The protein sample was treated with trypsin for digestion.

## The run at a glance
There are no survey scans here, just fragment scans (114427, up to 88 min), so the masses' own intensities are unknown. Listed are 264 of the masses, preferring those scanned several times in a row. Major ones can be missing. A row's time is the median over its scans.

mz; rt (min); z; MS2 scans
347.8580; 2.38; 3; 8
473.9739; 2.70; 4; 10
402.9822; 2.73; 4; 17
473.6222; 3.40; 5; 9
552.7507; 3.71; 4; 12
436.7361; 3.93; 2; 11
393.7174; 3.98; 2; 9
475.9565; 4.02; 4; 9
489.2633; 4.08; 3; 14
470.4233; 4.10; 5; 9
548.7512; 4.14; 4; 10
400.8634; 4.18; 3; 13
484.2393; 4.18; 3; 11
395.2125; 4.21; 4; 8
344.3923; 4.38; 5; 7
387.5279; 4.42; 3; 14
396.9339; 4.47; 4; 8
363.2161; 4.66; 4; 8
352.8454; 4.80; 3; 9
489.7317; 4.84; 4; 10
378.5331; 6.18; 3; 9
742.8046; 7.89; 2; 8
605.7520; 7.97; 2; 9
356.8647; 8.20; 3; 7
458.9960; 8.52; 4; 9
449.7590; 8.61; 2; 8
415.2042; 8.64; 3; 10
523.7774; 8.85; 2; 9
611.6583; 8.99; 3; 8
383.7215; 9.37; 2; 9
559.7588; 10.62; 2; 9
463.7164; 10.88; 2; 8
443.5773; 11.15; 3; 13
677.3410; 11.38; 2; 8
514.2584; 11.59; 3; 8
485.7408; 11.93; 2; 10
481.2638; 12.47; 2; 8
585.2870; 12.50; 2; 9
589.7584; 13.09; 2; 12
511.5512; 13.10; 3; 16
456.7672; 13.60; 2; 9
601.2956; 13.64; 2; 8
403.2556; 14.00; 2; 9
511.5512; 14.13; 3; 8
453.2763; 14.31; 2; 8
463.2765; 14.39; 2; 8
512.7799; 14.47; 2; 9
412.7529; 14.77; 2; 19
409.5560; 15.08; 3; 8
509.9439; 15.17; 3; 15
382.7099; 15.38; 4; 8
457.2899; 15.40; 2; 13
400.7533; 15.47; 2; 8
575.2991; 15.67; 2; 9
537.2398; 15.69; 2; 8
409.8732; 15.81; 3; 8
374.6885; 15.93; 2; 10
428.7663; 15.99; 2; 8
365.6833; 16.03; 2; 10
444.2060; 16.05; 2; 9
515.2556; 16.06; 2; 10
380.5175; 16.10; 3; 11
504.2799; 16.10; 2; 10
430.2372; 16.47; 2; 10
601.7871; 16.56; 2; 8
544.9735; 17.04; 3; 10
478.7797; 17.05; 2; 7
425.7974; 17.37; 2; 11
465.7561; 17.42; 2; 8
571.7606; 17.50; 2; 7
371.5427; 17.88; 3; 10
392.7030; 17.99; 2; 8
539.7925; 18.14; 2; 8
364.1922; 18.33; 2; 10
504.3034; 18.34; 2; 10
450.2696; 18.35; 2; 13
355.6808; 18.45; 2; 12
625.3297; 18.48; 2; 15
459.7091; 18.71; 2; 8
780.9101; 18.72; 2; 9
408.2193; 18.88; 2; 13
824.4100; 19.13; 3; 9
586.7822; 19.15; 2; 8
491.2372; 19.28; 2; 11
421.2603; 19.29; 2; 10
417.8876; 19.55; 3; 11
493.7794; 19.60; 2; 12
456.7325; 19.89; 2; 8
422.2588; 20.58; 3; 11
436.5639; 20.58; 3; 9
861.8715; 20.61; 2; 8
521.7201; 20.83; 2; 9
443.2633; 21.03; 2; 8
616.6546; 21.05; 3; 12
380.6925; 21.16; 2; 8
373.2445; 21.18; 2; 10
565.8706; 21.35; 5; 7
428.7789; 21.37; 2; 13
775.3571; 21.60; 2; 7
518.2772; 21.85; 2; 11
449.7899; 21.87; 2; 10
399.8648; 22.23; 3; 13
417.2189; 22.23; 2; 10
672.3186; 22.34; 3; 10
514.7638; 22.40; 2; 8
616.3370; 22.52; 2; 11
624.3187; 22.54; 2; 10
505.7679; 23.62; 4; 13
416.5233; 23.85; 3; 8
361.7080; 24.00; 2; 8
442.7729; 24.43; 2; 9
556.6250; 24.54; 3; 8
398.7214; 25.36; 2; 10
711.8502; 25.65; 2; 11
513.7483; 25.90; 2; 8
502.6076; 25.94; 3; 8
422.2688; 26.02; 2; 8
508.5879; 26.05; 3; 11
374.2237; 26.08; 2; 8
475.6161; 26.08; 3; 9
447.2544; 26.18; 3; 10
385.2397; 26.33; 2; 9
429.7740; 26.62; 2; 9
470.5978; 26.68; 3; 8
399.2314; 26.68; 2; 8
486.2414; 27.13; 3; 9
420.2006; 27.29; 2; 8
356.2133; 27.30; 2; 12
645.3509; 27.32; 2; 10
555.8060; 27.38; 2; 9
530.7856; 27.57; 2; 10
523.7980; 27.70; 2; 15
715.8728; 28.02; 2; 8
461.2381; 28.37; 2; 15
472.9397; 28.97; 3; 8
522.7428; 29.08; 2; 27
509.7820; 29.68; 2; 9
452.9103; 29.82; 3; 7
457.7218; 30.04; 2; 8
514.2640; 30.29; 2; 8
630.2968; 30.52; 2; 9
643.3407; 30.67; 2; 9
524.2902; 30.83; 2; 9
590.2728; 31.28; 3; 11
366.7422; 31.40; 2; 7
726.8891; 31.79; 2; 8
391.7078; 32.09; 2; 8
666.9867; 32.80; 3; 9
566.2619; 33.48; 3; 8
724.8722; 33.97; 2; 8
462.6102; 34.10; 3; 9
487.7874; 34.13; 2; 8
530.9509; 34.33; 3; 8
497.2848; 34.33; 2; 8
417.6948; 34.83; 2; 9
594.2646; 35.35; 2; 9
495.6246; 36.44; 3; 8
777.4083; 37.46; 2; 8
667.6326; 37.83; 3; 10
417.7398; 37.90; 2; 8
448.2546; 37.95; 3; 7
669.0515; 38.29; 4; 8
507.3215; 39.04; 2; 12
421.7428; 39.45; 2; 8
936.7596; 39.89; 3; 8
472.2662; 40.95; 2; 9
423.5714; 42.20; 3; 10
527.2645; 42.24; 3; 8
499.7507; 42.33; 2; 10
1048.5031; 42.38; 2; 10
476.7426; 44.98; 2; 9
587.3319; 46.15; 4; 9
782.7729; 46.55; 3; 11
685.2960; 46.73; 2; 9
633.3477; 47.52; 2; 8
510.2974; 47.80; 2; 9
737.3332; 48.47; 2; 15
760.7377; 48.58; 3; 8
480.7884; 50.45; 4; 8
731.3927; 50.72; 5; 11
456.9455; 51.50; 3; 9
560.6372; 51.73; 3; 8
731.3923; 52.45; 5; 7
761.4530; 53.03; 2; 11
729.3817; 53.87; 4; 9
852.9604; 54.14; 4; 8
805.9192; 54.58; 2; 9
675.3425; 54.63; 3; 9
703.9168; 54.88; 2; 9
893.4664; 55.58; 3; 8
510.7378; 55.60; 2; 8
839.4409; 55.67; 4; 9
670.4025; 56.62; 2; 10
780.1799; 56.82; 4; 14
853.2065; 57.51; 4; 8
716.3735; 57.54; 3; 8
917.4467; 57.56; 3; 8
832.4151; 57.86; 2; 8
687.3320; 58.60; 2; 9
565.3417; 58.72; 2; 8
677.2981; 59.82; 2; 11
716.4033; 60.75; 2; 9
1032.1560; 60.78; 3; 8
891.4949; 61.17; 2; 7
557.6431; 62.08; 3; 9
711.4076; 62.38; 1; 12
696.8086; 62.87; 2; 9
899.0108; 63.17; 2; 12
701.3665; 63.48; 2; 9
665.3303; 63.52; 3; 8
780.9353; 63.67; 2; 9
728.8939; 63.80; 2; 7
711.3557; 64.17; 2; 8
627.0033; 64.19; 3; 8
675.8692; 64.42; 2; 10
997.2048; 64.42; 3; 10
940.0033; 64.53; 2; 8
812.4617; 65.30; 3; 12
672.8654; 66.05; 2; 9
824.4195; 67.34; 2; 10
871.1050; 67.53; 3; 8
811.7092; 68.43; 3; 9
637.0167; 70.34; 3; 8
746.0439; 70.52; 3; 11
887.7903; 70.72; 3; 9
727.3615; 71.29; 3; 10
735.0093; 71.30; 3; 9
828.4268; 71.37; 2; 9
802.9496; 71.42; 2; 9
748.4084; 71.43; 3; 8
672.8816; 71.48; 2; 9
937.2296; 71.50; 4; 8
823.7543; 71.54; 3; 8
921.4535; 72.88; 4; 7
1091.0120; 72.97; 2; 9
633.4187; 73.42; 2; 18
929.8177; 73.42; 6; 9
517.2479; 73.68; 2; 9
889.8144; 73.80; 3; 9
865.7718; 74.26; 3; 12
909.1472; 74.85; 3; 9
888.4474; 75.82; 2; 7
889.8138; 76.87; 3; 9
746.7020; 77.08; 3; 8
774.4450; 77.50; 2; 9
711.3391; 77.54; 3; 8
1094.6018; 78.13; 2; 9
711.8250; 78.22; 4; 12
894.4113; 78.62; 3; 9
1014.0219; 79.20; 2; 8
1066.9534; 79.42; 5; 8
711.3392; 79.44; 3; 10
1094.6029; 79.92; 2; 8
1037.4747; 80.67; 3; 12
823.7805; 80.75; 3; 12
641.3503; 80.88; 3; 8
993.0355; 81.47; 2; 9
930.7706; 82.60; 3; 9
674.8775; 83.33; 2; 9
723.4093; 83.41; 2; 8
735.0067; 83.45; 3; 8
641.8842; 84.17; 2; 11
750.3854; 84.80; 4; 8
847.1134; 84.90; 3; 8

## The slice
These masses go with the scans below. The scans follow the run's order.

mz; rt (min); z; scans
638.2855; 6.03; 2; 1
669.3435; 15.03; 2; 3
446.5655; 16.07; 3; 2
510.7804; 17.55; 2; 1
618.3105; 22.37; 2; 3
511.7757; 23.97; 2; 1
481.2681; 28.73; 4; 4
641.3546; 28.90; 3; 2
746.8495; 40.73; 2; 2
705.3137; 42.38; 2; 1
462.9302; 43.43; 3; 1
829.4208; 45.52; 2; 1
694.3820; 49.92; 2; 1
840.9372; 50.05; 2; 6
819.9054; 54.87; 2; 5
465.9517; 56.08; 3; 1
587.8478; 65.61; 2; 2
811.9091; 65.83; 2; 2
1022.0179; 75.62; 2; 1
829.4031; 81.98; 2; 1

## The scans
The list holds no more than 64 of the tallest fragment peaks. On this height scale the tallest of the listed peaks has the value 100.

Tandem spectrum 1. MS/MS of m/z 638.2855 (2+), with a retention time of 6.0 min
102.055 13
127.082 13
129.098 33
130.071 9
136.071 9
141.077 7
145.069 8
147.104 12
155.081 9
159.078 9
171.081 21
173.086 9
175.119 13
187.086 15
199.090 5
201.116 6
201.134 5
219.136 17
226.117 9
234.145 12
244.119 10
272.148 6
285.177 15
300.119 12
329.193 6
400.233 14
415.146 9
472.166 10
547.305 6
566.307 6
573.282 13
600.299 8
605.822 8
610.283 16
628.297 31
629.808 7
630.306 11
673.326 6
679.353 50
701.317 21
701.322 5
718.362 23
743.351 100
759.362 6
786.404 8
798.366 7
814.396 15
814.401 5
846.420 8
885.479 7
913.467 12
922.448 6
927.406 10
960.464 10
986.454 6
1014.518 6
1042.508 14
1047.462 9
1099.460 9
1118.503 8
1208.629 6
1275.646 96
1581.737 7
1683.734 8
Peak annotations:
175.119  y1 +R
400.233  y3 +PQ
547.305  y4 +F
718.362  y6 +GN
846.420  y7 +Q
960.464  y8 +N
159.078  a2
102.055  immonium E
Likeliest peptide: GEENQGNFPQR
Confidence in the match: 90%
Competing matches: nothing close

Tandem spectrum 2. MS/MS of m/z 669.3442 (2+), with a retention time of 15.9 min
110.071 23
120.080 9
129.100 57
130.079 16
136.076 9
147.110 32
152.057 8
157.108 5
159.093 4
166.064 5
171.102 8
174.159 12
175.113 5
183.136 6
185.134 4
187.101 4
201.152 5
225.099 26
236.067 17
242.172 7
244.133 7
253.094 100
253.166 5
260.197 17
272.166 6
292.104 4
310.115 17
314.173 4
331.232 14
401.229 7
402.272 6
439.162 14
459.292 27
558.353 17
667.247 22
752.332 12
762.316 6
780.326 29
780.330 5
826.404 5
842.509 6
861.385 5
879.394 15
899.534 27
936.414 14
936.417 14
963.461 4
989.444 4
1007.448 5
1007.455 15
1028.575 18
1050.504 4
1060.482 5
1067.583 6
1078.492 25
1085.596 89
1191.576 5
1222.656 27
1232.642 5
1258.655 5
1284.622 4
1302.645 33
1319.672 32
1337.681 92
Peak annotations:
147.110  y1 +K
260.197  y2 +L
331.232  y3 +A
402.272  y4 +A
459.292  y5 +G
842.509  y9
899.534  y10 +G
1028.575  y11 +E
1085.596  y12 +G
1222.656  y13 +H
253.094  b2 +DH
310.115  b3 +G
439.162  b4 +E
667.247  b7 +GGN
780.326  b8 +I
879.394  b9 +V
936.417  b10 +G
1007.455  b11 +A
1078.492  b12 +A
1191.576  b13 +L
1067.583  y12-H2O
292.104  b3-H2O
762.316  b8-H2O
861.385  b9-H2O
989.444  b11-H2O
1060.482  b12-H2O
225.099  a2
752.332  a8
1050.504  a12
1337.681  prec
110.071  immonium H
Likeliest peptide: DHGEGGNIVGAALK
Confidence in the match: 99%
Competing matches: nothing close

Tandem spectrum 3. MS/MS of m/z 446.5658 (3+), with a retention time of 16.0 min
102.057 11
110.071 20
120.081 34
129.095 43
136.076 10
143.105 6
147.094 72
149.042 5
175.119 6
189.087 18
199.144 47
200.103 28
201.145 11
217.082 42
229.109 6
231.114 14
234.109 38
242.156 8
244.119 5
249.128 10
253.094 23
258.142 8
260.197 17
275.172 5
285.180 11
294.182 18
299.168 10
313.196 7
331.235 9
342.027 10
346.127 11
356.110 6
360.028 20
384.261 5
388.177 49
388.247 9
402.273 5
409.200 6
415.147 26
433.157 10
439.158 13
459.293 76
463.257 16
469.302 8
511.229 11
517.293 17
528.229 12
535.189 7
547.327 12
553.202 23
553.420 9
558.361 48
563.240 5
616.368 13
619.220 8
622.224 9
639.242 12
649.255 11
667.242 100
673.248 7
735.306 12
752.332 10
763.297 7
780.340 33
The same neutral mass as scan 2, at another charge and at about the same time. The peaks in common include scan 2's b2, b4, b7, y2, y3, y4 and y5.
Peak annotations:
260.197  y2 +LK
331.235  y3 +A
402.273  y4 +A
459.293  y5 +G
558.361  y6 +V
253.094  b2 +DH
439.158  b4 +GE
553.202  b6 +GG
667.242  b7 +N
384.261  y4-H2O
535.189  b6-H2O
763.297  b8-NH3
200.103  int(GAA)
110.071  immonium H
Likeliest peptide: DHGEGGNIVGAALK
Confidence in the match: 99%
Competing matches: nothing close

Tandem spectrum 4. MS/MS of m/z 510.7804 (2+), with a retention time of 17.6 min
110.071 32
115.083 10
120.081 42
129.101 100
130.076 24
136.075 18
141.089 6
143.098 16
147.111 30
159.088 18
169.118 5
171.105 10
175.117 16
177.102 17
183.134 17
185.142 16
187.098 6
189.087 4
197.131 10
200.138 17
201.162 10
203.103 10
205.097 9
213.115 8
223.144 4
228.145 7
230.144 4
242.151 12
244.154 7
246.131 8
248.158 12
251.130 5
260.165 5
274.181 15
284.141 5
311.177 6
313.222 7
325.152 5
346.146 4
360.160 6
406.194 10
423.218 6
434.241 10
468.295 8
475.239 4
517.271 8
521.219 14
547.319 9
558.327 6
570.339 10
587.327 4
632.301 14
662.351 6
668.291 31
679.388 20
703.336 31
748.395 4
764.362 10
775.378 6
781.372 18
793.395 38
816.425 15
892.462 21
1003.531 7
Peak annotations:
147.111  y1 +K
248.158  y2 +T
434.241  y3 +W
547.319  y4 +I
662.351  y5 +D
793.395  y6 +M
892.462  y7 +V
587.327  b5
129.101  y1-H2O
775.378  y6-H2O
Likeliest peptide: KVMDIWTK
Confidence in the match: 99%
Competing matches: nothing close

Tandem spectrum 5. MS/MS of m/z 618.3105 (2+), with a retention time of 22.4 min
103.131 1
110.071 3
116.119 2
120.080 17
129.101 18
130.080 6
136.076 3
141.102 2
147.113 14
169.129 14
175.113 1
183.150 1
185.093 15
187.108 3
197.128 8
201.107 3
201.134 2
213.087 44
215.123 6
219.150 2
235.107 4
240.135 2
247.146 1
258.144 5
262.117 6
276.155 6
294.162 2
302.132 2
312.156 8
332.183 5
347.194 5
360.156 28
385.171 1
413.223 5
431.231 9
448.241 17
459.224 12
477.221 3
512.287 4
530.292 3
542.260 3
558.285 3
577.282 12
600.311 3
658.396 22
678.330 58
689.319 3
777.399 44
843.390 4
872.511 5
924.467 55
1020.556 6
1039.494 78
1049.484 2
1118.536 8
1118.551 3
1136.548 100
Peak annotations:
147.113  y1 +K
276.155  y2 +E
347.194  y3 +A
448.241  y4 +T
577.282  y5 +E
678.330  y6 +T
777.399  y7 +V
924.467  y8 +F
1039.494  y9 +D
1136.548  y10 +P
197.128  b2 +VP
312.156  b3 +D
459.224  b4 +F
129.101  y1-H2O
258.144  y2-H2O
1118.536  y10-H2O
431.231  a4
185.093  int(PD-CO)
213.087  int(PD)
219.150  int(FV-CO)
247.146  int(FV)
302.132  int(ETA)
360.156  int(PDF)
689.319  int(PDFVTE)
120.080  immonium F
Likeliest peptide: VPDFVTETAEK
Confidence in the match: 99%
Competing matches: nothing close

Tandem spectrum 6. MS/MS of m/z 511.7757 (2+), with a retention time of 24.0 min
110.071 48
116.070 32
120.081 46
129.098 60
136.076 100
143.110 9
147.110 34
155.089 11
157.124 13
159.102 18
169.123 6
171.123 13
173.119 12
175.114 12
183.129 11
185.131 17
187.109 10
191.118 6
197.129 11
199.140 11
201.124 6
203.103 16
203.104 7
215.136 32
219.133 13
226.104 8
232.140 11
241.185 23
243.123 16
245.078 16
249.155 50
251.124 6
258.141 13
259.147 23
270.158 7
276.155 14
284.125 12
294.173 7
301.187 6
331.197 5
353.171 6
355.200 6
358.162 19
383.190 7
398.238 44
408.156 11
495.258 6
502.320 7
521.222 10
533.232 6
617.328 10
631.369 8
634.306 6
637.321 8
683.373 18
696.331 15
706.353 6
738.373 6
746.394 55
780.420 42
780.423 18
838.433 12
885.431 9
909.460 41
Peak annotations:
147.110  y1 +K
276.155  y2 +E
502.320  y4 +LI
631.369  y5 +E
746.394  y6 +D
909.460  y7 +Y
521.222  b4
634.306  b5 +L
258.141  y2-H2O
259.147  b2-H2O
249.155  a2
358.162  int(DEL)
136.076  immonium Y
Likeliest peptide: LYDELIEK
Confidence in the match: 99%
Competing matches: nothing close

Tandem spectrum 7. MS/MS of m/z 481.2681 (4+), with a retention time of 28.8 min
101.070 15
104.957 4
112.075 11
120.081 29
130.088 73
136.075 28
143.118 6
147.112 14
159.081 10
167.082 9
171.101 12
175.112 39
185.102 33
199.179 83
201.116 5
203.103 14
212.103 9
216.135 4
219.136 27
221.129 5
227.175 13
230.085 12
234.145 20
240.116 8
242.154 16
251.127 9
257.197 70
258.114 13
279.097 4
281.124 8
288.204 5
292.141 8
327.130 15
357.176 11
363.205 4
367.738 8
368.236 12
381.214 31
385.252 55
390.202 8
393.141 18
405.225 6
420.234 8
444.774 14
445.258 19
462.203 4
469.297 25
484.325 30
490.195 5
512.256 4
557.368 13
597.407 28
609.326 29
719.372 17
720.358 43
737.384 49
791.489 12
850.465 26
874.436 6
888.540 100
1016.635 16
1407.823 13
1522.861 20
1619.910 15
Peak annotations:
288.204  y2 +LR
385.252  y3 +P
484.325  y4 +V
597.407  y5 +I
367.738  y6++ +H
791.489  y7 +G
888.540  y8 +P
444.774  y8++
1016.635  y9 +K
1407.823  y12 +DYL
203.103  b2 +TT
292.141  int(PGH)
327.130  int(PND)
393.141  int(NDY)
405.225  int(PGHI)
420.234  int(KPGH)
490.195  int(PNDY)
136.075  immonium Y
Likeliest peptide: TTTPNDYLKPGHIVPLR
Confidence in the match: 99%
Competing matches: nothing close

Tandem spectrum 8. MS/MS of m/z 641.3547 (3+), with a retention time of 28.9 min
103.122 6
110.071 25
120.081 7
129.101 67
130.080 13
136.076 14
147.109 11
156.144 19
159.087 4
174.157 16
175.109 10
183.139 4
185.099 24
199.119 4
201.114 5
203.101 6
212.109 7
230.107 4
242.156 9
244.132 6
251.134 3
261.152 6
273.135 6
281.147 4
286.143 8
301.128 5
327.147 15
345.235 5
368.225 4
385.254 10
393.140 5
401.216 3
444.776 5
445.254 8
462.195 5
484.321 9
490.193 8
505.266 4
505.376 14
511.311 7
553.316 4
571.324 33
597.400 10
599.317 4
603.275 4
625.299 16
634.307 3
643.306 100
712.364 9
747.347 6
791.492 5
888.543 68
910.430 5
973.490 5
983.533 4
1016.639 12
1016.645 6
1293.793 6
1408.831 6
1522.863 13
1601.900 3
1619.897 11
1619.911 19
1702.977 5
The same neutral mass as scan 7, at another charge and at about the same time. The peaks in common include scan 7's b2, y3, y4, y5, y7, y8, y8++ and y9.
Peak annotations:
385.254  y3 +PLR
484.321  y4 +V
597.400  y5 +I
791.492  y7 +GH
888.543  y8 +P
444.776  y8++
1016.639  y9 +K
203.101  b2 +TT
368.225  y3-NH3
1601.900  y14-NH3
286.143  b3-H2O
175.109  a2
393.140  int(NDY)
490.193  int(PNDY)
603.275  int(PNDYL)
110.071  immonium H
136.076  immonium Y
Likeliest peptide: TTTPNDYLKPGHIVPLR
Confidence in the match: 90%
Competing matches: nothing close

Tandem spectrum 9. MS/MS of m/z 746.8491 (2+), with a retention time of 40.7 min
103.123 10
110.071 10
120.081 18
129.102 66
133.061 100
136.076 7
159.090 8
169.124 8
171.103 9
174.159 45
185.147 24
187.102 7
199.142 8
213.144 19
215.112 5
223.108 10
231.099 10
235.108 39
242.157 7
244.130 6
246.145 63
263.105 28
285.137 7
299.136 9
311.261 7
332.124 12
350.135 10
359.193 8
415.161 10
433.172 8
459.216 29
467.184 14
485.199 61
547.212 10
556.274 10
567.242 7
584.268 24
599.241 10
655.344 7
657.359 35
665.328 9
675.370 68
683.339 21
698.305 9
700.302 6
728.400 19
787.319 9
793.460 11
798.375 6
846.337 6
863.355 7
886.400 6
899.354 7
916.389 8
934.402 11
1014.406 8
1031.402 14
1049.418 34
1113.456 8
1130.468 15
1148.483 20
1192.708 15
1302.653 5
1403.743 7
Peak annotations:
133.061  y1 +N
246.145  y2 +L
263.105  b2 +DF
350.135  b3 +S
863.355  b8
934.402  b9 +A
1049.418  b10 +D
1148.483  b11 +V
332.124  b3-H2O
433.172  b4-H2O
547.212  b5-H2O
846.337  b8-NH3
916.389  b9-H2O
1031.402  b10-H2O
1130.468  b11-H2O
235.108  a2
299.136  int(PNS)
485.199  int(PNSAD)
584.268  int(PNSADV)
120.081  immonium F
Likeliest peptide: DFSTNPNSADVVLN
Confidence in the match: 99%
Competing matches: nothing close

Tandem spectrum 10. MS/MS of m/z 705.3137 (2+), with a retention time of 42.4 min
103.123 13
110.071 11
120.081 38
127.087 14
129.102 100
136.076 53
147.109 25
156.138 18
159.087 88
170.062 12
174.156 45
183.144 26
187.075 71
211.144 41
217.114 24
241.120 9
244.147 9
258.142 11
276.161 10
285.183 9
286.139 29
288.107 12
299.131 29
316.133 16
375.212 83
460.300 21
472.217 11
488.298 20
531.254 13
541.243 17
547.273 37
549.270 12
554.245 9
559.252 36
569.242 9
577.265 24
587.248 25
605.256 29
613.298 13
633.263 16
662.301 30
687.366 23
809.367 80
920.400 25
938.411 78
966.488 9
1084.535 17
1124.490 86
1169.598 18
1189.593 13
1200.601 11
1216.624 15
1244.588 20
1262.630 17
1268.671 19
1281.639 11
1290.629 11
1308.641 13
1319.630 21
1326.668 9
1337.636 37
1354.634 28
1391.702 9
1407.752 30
Peak annotations:
547.273  y5
662.301  y6 +D
809.367  y7 +F
938.411  y8 +E
1124.490  y9 +W
286.139  b3 +DAV
472.217  b4 +W
129.102  y1-H2O
920.400  y8-H2O
258.142  a3
120.081  immonium F
Likeliest peptide: DAVWEFDGDVEK
Confidence in the match: 99%
Competing matches: nothing close

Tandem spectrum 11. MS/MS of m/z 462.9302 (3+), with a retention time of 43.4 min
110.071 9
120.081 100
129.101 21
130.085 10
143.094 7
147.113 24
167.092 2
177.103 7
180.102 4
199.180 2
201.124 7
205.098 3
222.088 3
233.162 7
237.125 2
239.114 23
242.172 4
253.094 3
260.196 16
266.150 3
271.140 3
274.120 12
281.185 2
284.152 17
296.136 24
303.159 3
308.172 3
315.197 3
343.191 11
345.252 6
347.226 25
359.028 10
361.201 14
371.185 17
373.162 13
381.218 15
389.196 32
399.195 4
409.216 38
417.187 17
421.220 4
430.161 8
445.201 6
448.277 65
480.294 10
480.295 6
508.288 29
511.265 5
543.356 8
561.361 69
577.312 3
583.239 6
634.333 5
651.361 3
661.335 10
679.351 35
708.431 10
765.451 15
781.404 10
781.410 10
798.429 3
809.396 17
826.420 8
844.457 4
Peak annotations:
147.113  y1 +K
260.196  y2 +L
347.226  y3 +S
448.277  y4 +T
561.361  y5 +L
281.185  y5++
708.431  y6 +F
765.451  y7 +G
239.114  b2 +TH
296.136  b3 +G
409.216  b4 +L
508.288  b5 +V
679.351  b7 +NG
826.420  b8 +F
129.101  y1-H2O
130.085  y1-NH3
543.356  y5-H2O
303.159  b6-NH3++
661.335  b7-H2O
809.396  b8-NH3
480.294  a5
651.361  a7
798.429  a8
177.103  int(GF-CO)
201.124  int(SL)
205.098  int(GF)
271.140  int(VNG)
308.172  int(HGL)
110.071  immonium H
120.081  immonium F
Likeliest peptide: THGLVNGFLTSLK
Confidence in the match: 99%
Competing matches: nothing close

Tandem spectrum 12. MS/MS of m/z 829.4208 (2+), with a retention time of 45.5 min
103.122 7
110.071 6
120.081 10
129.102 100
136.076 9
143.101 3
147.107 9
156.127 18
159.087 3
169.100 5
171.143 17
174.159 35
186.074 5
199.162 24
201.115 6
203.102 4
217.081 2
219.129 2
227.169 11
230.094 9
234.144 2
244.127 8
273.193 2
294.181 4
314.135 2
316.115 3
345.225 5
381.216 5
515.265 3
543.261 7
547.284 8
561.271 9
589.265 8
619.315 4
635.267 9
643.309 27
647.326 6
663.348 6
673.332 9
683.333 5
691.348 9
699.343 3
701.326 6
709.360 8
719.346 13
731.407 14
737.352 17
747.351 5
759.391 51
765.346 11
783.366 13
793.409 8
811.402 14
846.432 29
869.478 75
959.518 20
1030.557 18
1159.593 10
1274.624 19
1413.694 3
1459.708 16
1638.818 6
Peak annotations:
345.225  y3 +AVR
547.284  y5 +SD
731.407  y7 +AI
846.432  y8 +D
959.518  y9 +I
1030.557  y10 +A
1159.593  y11 +E
1274.624  y12 +D
1459.708  y14 +GQ
Likeliest peptide: VVGQDEAIDAISDAVR
Confidence in the match: 99%
Competing matches: nothing close

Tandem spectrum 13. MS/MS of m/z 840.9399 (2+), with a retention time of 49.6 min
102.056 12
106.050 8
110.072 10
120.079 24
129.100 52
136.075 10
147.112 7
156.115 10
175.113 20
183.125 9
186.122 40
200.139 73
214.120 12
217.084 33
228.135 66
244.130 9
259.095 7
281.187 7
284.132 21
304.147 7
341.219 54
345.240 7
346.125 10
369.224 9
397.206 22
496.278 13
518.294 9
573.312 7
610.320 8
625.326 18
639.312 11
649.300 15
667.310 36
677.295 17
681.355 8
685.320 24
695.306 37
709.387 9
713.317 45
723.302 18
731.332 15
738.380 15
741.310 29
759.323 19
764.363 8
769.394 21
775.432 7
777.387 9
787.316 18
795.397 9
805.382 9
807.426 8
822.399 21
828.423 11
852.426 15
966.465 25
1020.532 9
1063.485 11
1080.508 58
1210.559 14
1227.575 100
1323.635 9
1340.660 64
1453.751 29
Peak annotations:
518.294  y4
681.355  y5 +Y
738.380  y6 +G
852.426  y7 +N
966.465  y8 +N
1080.508  y9 +N
1227.575  y10 +F
1340.660  y11 +L
1453.751  y12 +L
228.135  b2 +NI
341.219  b3 +L
1063.485  y9-NH3
1210.559  y10-NH3
1323.635  y11-NH3
200.139  a2
102.056  immonium E
120.079  immonium F
136.075  immonium Y
Likeliest peptide: NILLFNNNGYTIER
Confidence in the match: 99%
Competing matches: nothing close

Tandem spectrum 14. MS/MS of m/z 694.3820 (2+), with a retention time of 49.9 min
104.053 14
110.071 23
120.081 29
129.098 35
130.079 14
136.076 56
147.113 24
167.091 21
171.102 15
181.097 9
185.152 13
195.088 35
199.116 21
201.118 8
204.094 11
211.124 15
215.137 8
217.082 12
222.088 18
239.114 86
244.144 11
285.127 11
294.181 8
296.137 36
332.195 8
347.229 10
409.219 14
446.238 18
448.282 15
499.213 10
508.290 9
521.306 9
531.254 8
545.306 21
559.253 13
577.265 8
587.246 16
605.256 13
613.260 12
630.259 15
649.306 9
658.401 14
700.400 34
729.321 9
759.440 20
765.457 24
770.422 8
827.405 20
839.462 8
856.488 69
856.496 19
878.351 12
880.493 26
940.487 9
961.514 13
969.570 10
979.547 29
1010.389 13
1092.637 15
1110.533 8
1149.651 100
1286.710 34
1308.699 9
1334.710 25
Compared with scan 11, the neutral mass is about 0.98 Da heavier. Recurring here: that scan's b2, b3, b4, b5, y1, y3, y4 and y7. Shifted by that mass: scan 11's b8 to 827.405.
Peak annotations:
147.113  y1 +K
347.229  y3 +SL
448.282  y4 +T
765.457  y7 +GFL
979.547  y9 +VN(deam)
1092.637  y10 +L
1149.651  y11 +G
1286.710  y12 +H
239.114  b2 +TH
296.137  b3 +G
409.219  b4 +L
508.290  b5 +V
827.405  b8 +N(deam)GF
940.487  b9 +L
110.071  immonium H
120.081  immonium F
Likeliest peptide: THGLVN(deam)GFLTSLK
Confidence in the match: 99%
Competing matches: nothing close

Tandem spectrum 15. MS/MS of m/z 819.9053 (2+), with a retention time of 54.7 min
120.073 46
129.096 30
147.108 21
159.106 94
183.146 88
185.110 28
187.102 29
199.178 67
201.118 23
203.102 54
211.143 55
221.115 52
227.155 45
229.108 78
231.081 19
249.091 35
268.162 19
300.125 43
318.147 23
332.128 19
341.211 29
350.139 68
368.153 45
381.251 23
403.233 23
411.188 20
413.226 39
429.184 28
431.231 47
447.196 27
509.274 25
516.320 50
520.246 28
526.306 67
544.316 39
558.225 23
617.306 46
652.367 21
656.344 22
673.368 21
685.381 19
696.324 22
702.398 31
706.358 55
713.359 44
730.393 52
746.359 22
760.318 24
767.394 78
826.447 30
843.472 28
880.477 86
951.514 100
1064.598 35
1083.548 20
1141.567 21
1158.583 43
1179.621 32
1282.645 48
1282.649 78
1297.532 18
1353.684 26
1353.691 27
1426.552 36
Peak annotations:
221.115  y2 +TT
368.153  y3 +M(ox)
526.306  b5
673.368  b6 +F
730.393  b7 +G
843.472  b8 +I
1158.583  b11 +EEG
203.102  y2-H2O
350.139  y3-H2O
520.246  y5-H2O
509.274  b5-NH3
656.344  b6-NH3
713.359  b7-NH3
826.447  b8-NH3
1083.548  b10-H2O
1141.567  b11-NH3
199.178  a2
702.398  a7
447.196  int(EGLM(ox))
Likeliest peptide: IINNAFGIEEGLM(ox)TT
Confidence in the match: 99%
Competing matches: nothing close

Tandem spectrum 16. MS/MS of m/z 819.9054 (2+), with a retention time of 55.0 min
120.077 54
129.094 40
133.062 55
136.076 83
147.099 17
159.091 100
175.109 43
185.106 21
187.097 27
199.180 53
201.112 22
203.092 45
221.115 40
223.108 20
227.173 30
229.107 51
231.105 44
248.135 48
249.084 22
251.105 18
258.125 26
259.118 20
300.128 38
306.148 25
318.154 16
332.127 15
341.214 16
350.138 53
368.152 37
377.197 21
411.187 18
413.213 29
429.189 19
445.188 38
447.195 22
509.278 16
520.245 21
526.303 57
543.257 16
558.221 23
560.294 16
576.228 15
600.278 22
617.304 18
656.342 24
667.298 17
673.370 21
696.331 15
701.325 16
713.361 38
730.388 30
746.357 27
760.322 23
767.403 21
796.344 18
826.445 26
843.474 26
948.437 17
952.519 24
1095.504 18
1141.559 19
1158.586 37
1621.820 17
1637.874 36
The same precursor as scan 15 and at about the same time. Shared peaks include scan 15's b5, b6, b7, b8, b11, y2 and y3.
Peak annotations:
221.115  y2 +TT
368.152  y3 +M(ox)
667.298  y6 +EGL
796.344  y7 +E
227.173  b2 +II
341.214  b3 +N
526.303  b5 +NA
673.370  b6 +F
730.388  b7 +G
843.474  b8 +I
1158.586  b11 +EEG
350.138  y3-H2O
520.245  y5-H2O
948.437  y9-H2O
1095.504  y10-H2O
509.278  b5-NH3
656.342  b6-NH3
713.361  b7-NH3
826.445  b8-NH3
1141.559  b11-NH3
199.180  a2
413.213  int(INNA)
447.195  int(EGLM(ox))
Likeliest peptide: IINNAFGIEEGLM(ox)TT
Confidence in the match: 99%
Competing matches: nothing close

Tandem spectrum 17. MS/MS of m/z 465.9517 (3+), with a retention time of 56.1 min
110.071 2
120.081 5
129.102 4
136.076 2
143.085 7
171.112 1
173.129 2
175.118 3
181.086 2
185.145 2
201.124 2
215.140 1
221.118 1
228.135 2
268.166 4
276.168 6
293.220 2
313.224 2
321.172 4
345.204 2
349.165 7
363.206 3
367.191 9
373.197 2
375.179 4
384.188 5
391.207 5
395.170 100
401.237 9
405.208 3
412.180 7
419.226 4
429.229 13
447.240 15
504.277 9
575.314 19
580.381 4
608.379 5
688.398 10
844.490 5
Peak annotations:
175.118  y1 +R
276.168  y2 +T
405.208  y3 +E
504.277  y4 +V
575.314  y5 +A
688.398  y6 +I
844.490  y8 +GV
171.112  b2 +LG
228.135  b3 +G
608.379  b7
580.381  a7
268.166  int(GIP)
Likeliest peptide: LGGIPLGVIAVETR with an M+1 precursor
Confidence in the match: 99%
Competing matches: nothing close

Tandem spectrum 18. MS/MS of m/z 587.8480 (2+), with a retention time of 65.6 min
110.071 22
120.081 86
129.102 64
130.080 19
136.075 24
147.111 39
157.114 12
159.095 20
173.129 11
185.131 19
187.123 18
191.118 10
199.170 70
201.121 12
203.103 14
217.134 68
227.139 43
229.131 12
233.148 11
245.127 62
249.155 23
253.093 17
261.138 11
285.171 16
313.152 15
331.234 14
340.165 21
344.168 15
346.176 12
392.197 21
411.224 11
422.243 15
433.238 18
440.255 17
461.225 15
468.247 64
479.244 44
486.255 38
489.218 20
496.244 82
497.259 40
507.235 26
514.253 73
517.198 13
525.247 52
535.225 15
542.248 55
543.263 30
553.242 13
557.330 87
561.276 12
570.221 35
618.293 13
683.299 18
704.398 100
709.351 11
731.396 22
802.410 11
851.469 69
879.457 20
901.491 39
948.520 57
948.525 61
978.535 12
Peak annotations:
147.111  y1 +K
331.234  y3 +IA
557.330  y5 +PE
704.398  y6 +F
851.469  y7 +F
948.520  y8 +P
129.102  y1-H2O
201.121  y2-NH3
392.197  int(PFF)
411.224  int(PEIA)
618.293  int(PFFPE)
120.081  immonium F
Likeliest peptide: LLPFFPEIAK
Confidence in the match: 99%
Competing matches: nothing close

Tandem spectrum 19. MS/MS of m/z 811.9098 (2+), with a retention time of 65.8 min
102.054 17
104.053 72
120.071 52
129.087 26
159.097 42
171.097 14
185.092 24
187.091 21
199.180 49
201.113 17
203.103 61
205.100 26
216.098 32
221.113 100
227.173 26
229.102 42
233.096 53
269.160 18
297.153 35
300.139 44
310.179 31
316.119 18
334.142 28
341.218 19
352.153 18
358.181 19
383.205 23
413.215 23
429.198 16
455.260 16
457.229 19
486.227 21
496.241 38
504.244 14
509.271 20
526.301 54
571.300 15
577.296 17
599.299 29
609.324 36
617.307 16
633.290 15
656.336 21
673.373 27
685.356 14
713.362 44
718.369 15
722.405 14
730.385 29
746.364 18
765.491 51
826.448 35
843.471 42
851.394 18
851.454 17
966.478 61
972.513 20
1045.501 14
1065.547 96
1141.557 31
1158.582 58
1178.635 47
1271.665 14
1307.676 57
Compared with scan 15, this peptide measures about 15.99 Da lighter. Recurring here: that scan's b5, b6, b7, b8, b11 and y2. Moved by the same mass: that scan's y3 to 352.153.
Peak annotations:
221.113  y2 +TT
352.153  y3 +M
227.173  b2 +II
341.218  b3 +N
455.260  b4 +N
526.301  b5 +A
673.373  b6 +F
730.385  b7 +G
843.471  b8 +I
972.513  b9 +E
1158.582  b11 +EG
1271.665  b12 +L
102.054  y1-H2O
203.103  y2-H2O
334.142  y3-H2O
504.244  y5-H2O
633.290  y6-H2O
509.271  b5-NH3
656.336  b6-NH3
713.362  b7-NH3
826.448  b8-NH3
1141.557  b11-NH3
199.180  a2
205.100  int(MT-CO)
233.096  int(MT)
413.215  int(INNA)
429.198  int(GIEE)
104.053  immonium M
Likeliest peptide: IINNAFGIEEGLMTT
Confidence in the match: 99%
Competing matches: nothing close

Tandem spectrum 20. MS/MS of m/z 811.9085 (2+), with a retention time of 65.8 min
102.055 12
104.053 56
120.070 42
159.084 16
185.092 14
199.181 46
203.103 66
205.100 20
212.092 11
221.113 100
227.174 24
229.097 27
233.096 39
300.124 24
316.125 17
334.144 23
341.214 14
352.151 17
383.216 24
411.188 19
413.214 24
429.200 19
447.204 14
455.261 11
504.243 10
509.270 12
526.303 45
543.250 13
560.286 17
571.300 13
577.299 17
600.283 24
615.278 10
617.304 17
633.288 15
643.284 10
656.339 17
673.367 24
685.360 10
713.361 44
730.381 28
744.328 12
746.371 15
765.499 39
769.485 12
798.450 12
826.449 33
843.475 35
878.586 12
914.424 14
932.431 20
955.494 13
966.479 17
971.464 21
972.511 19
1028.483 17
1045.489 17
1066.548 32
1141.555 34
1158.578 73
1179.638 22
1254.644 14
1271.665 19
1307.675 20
Same precursor as scan 19 and at about the same time. Recurring here: that scan's b6, b7, b8, b9, b11, b12, y2 and y3.
Peak annotations:
221.113  y2 +TT
352.151  y3 +M
227.174  b2 +II
341.214  b3 +N
455.261  b4 +N
526.303  b5 +A
673.367  b6 +F
730.381  b7 +G
843.475  b8 +I
972.511  b9 +E
1158.578  b11 +EG
1271.665  b12 +L
102.055  y1-H2O
203.103  y2-H2O
334.144  y3-H2O
504.243  y5-H2O
633.288  y6-H2O
932.431  y9-H2O
509.270  b5-NH3
656.339  b6-NH3
713.361  b7-NH3
826.449  b8-NH3
955.494  b9-NH3
1141.555  b11-NH3
1254.644  b12-NH3
199.181  a2
205.100  int(MT-CO)
233.096  int(MT)
413.214  int(INNA)
429.200  int(GIEE)
104.053  immonium M
Likeliest peptide: IINNAFGIEEGLMTT
Confidence in the match: 99%
Competing matches: nothing close

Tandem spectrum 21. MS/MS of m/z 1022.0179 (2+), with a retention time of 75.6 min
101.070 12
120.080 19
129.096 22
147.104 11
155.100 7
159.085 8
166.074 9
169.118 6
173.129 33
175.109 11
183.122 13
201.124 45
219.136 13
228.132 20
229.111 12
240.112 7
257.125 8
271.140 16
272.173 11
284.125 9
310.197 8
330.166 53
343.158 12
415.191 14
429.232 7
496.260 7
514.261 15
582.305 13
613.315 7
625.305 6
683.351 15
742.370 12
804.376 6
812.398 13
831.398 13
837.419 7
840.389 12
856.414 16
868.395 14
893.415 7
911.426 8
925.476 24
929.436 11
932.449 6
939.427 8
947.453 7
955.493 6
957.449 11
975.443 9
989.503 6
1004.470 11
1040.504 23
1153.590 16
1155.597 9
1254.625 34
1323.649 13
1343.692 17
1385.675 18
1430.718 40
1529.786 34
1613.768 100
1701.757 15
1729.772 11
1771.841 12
Peak annotations: nothing assigned
Likeliest peptide: not identified
A peptide near this m/z would explain some peaks: TVEVPMMTLDLETPYFR, 2+, precursor 1021.50. Ions: b2 201.124, b3 330.166, b4 429.232, y4 582.305, y5 683.351, y6 812.398, y7 925.476, y8 1040.504, y9 1153.590, y11 1385.675, y13 1613.768

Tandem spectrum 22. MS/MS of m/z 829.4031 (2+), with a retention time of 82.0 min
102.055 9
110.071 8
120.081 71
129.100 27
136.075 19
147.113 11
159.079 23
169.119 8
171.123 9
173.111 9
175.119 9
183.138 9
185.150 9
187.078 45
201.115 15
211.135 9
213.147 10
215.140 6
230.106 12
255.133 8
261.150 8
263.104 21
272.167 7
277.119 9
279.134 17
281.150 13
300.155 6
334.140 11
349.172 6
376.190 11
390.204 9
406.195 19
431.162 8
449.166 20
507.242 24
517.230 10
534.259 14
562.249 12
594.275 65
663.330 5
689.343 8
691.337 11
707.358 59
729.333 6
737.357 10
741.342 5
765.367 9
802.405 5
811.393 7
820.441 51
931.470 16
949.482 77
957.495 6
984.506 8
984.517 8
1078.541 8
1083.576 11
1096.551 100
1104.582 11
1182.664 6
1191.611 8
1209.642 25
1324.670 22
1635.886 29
Peak annotations:
147.113  y1 +K
349.172  y3 +SD
406.195  y4 +G
507.242  y5 +T
594.275  y6 +S
707.358  y7 +L
820.441  y8 +I
949.482  y9 +E
1096.551  y10 +F
1209.642  y11 +L
1324.670  y12 +D
334.140  b3 +GEF
449.166  b4 +D
562.249  b5 +L
689.343  y7-H2O
931.470  y9-H2O
1078.541  y10-H2O
1191.611  y11-H2O
431.162  b4-H2O
159.079  a2
534.259  a5
263.104  int(FD)
277.119  int(EF)
376.190  int(FDL)
390.204  int(LFE)
102.055  immonium E
120.081  immonium F
Likeliest peptide: GEFDLFEILSTGSDK
Confidence in the match: 99%
Competing matches: nothing close

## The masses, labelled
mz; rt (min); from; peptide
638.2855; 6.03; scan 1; GEENQGNFPQR
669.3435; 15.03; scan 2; DHGEGGNIVGAALK
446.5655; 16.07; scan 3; DHGEGGNIVGAALK
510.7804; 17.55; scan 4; KVMDIWTK
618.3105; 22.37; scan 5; VPDFVTETAEK
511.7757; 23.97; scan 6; LYDELIEK
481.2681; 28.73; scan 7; TTTPNDYLKPGHIVPLR
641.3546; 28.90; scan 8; TTTPNDYLKPGHIVPLR
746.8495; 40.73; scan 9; DFSTNPNSADVVLN
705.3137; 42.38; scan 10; DAVWEFDGDVEK
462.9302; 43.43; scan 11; THGLVNGFLTSLK
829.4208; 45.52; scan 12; VVGQDEAIDAISDAVR
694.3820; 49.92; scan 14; THGLVN(deam)GFLTSLK
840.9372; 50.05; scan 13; NILLFNNNGYTIER
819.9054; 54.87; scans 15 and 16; IINNAFGIEEGLM(ox)TT
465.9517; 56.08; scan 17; LGGIPLGVIAVETR with an M+1 precursor
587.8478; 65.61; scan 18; LLPFFPEIAK
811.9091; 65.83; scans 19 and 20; IINNAFGIEEGLMTT
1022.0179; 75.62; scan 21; unlabelled
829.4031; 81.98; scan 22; GEFDLFEILSTGSDK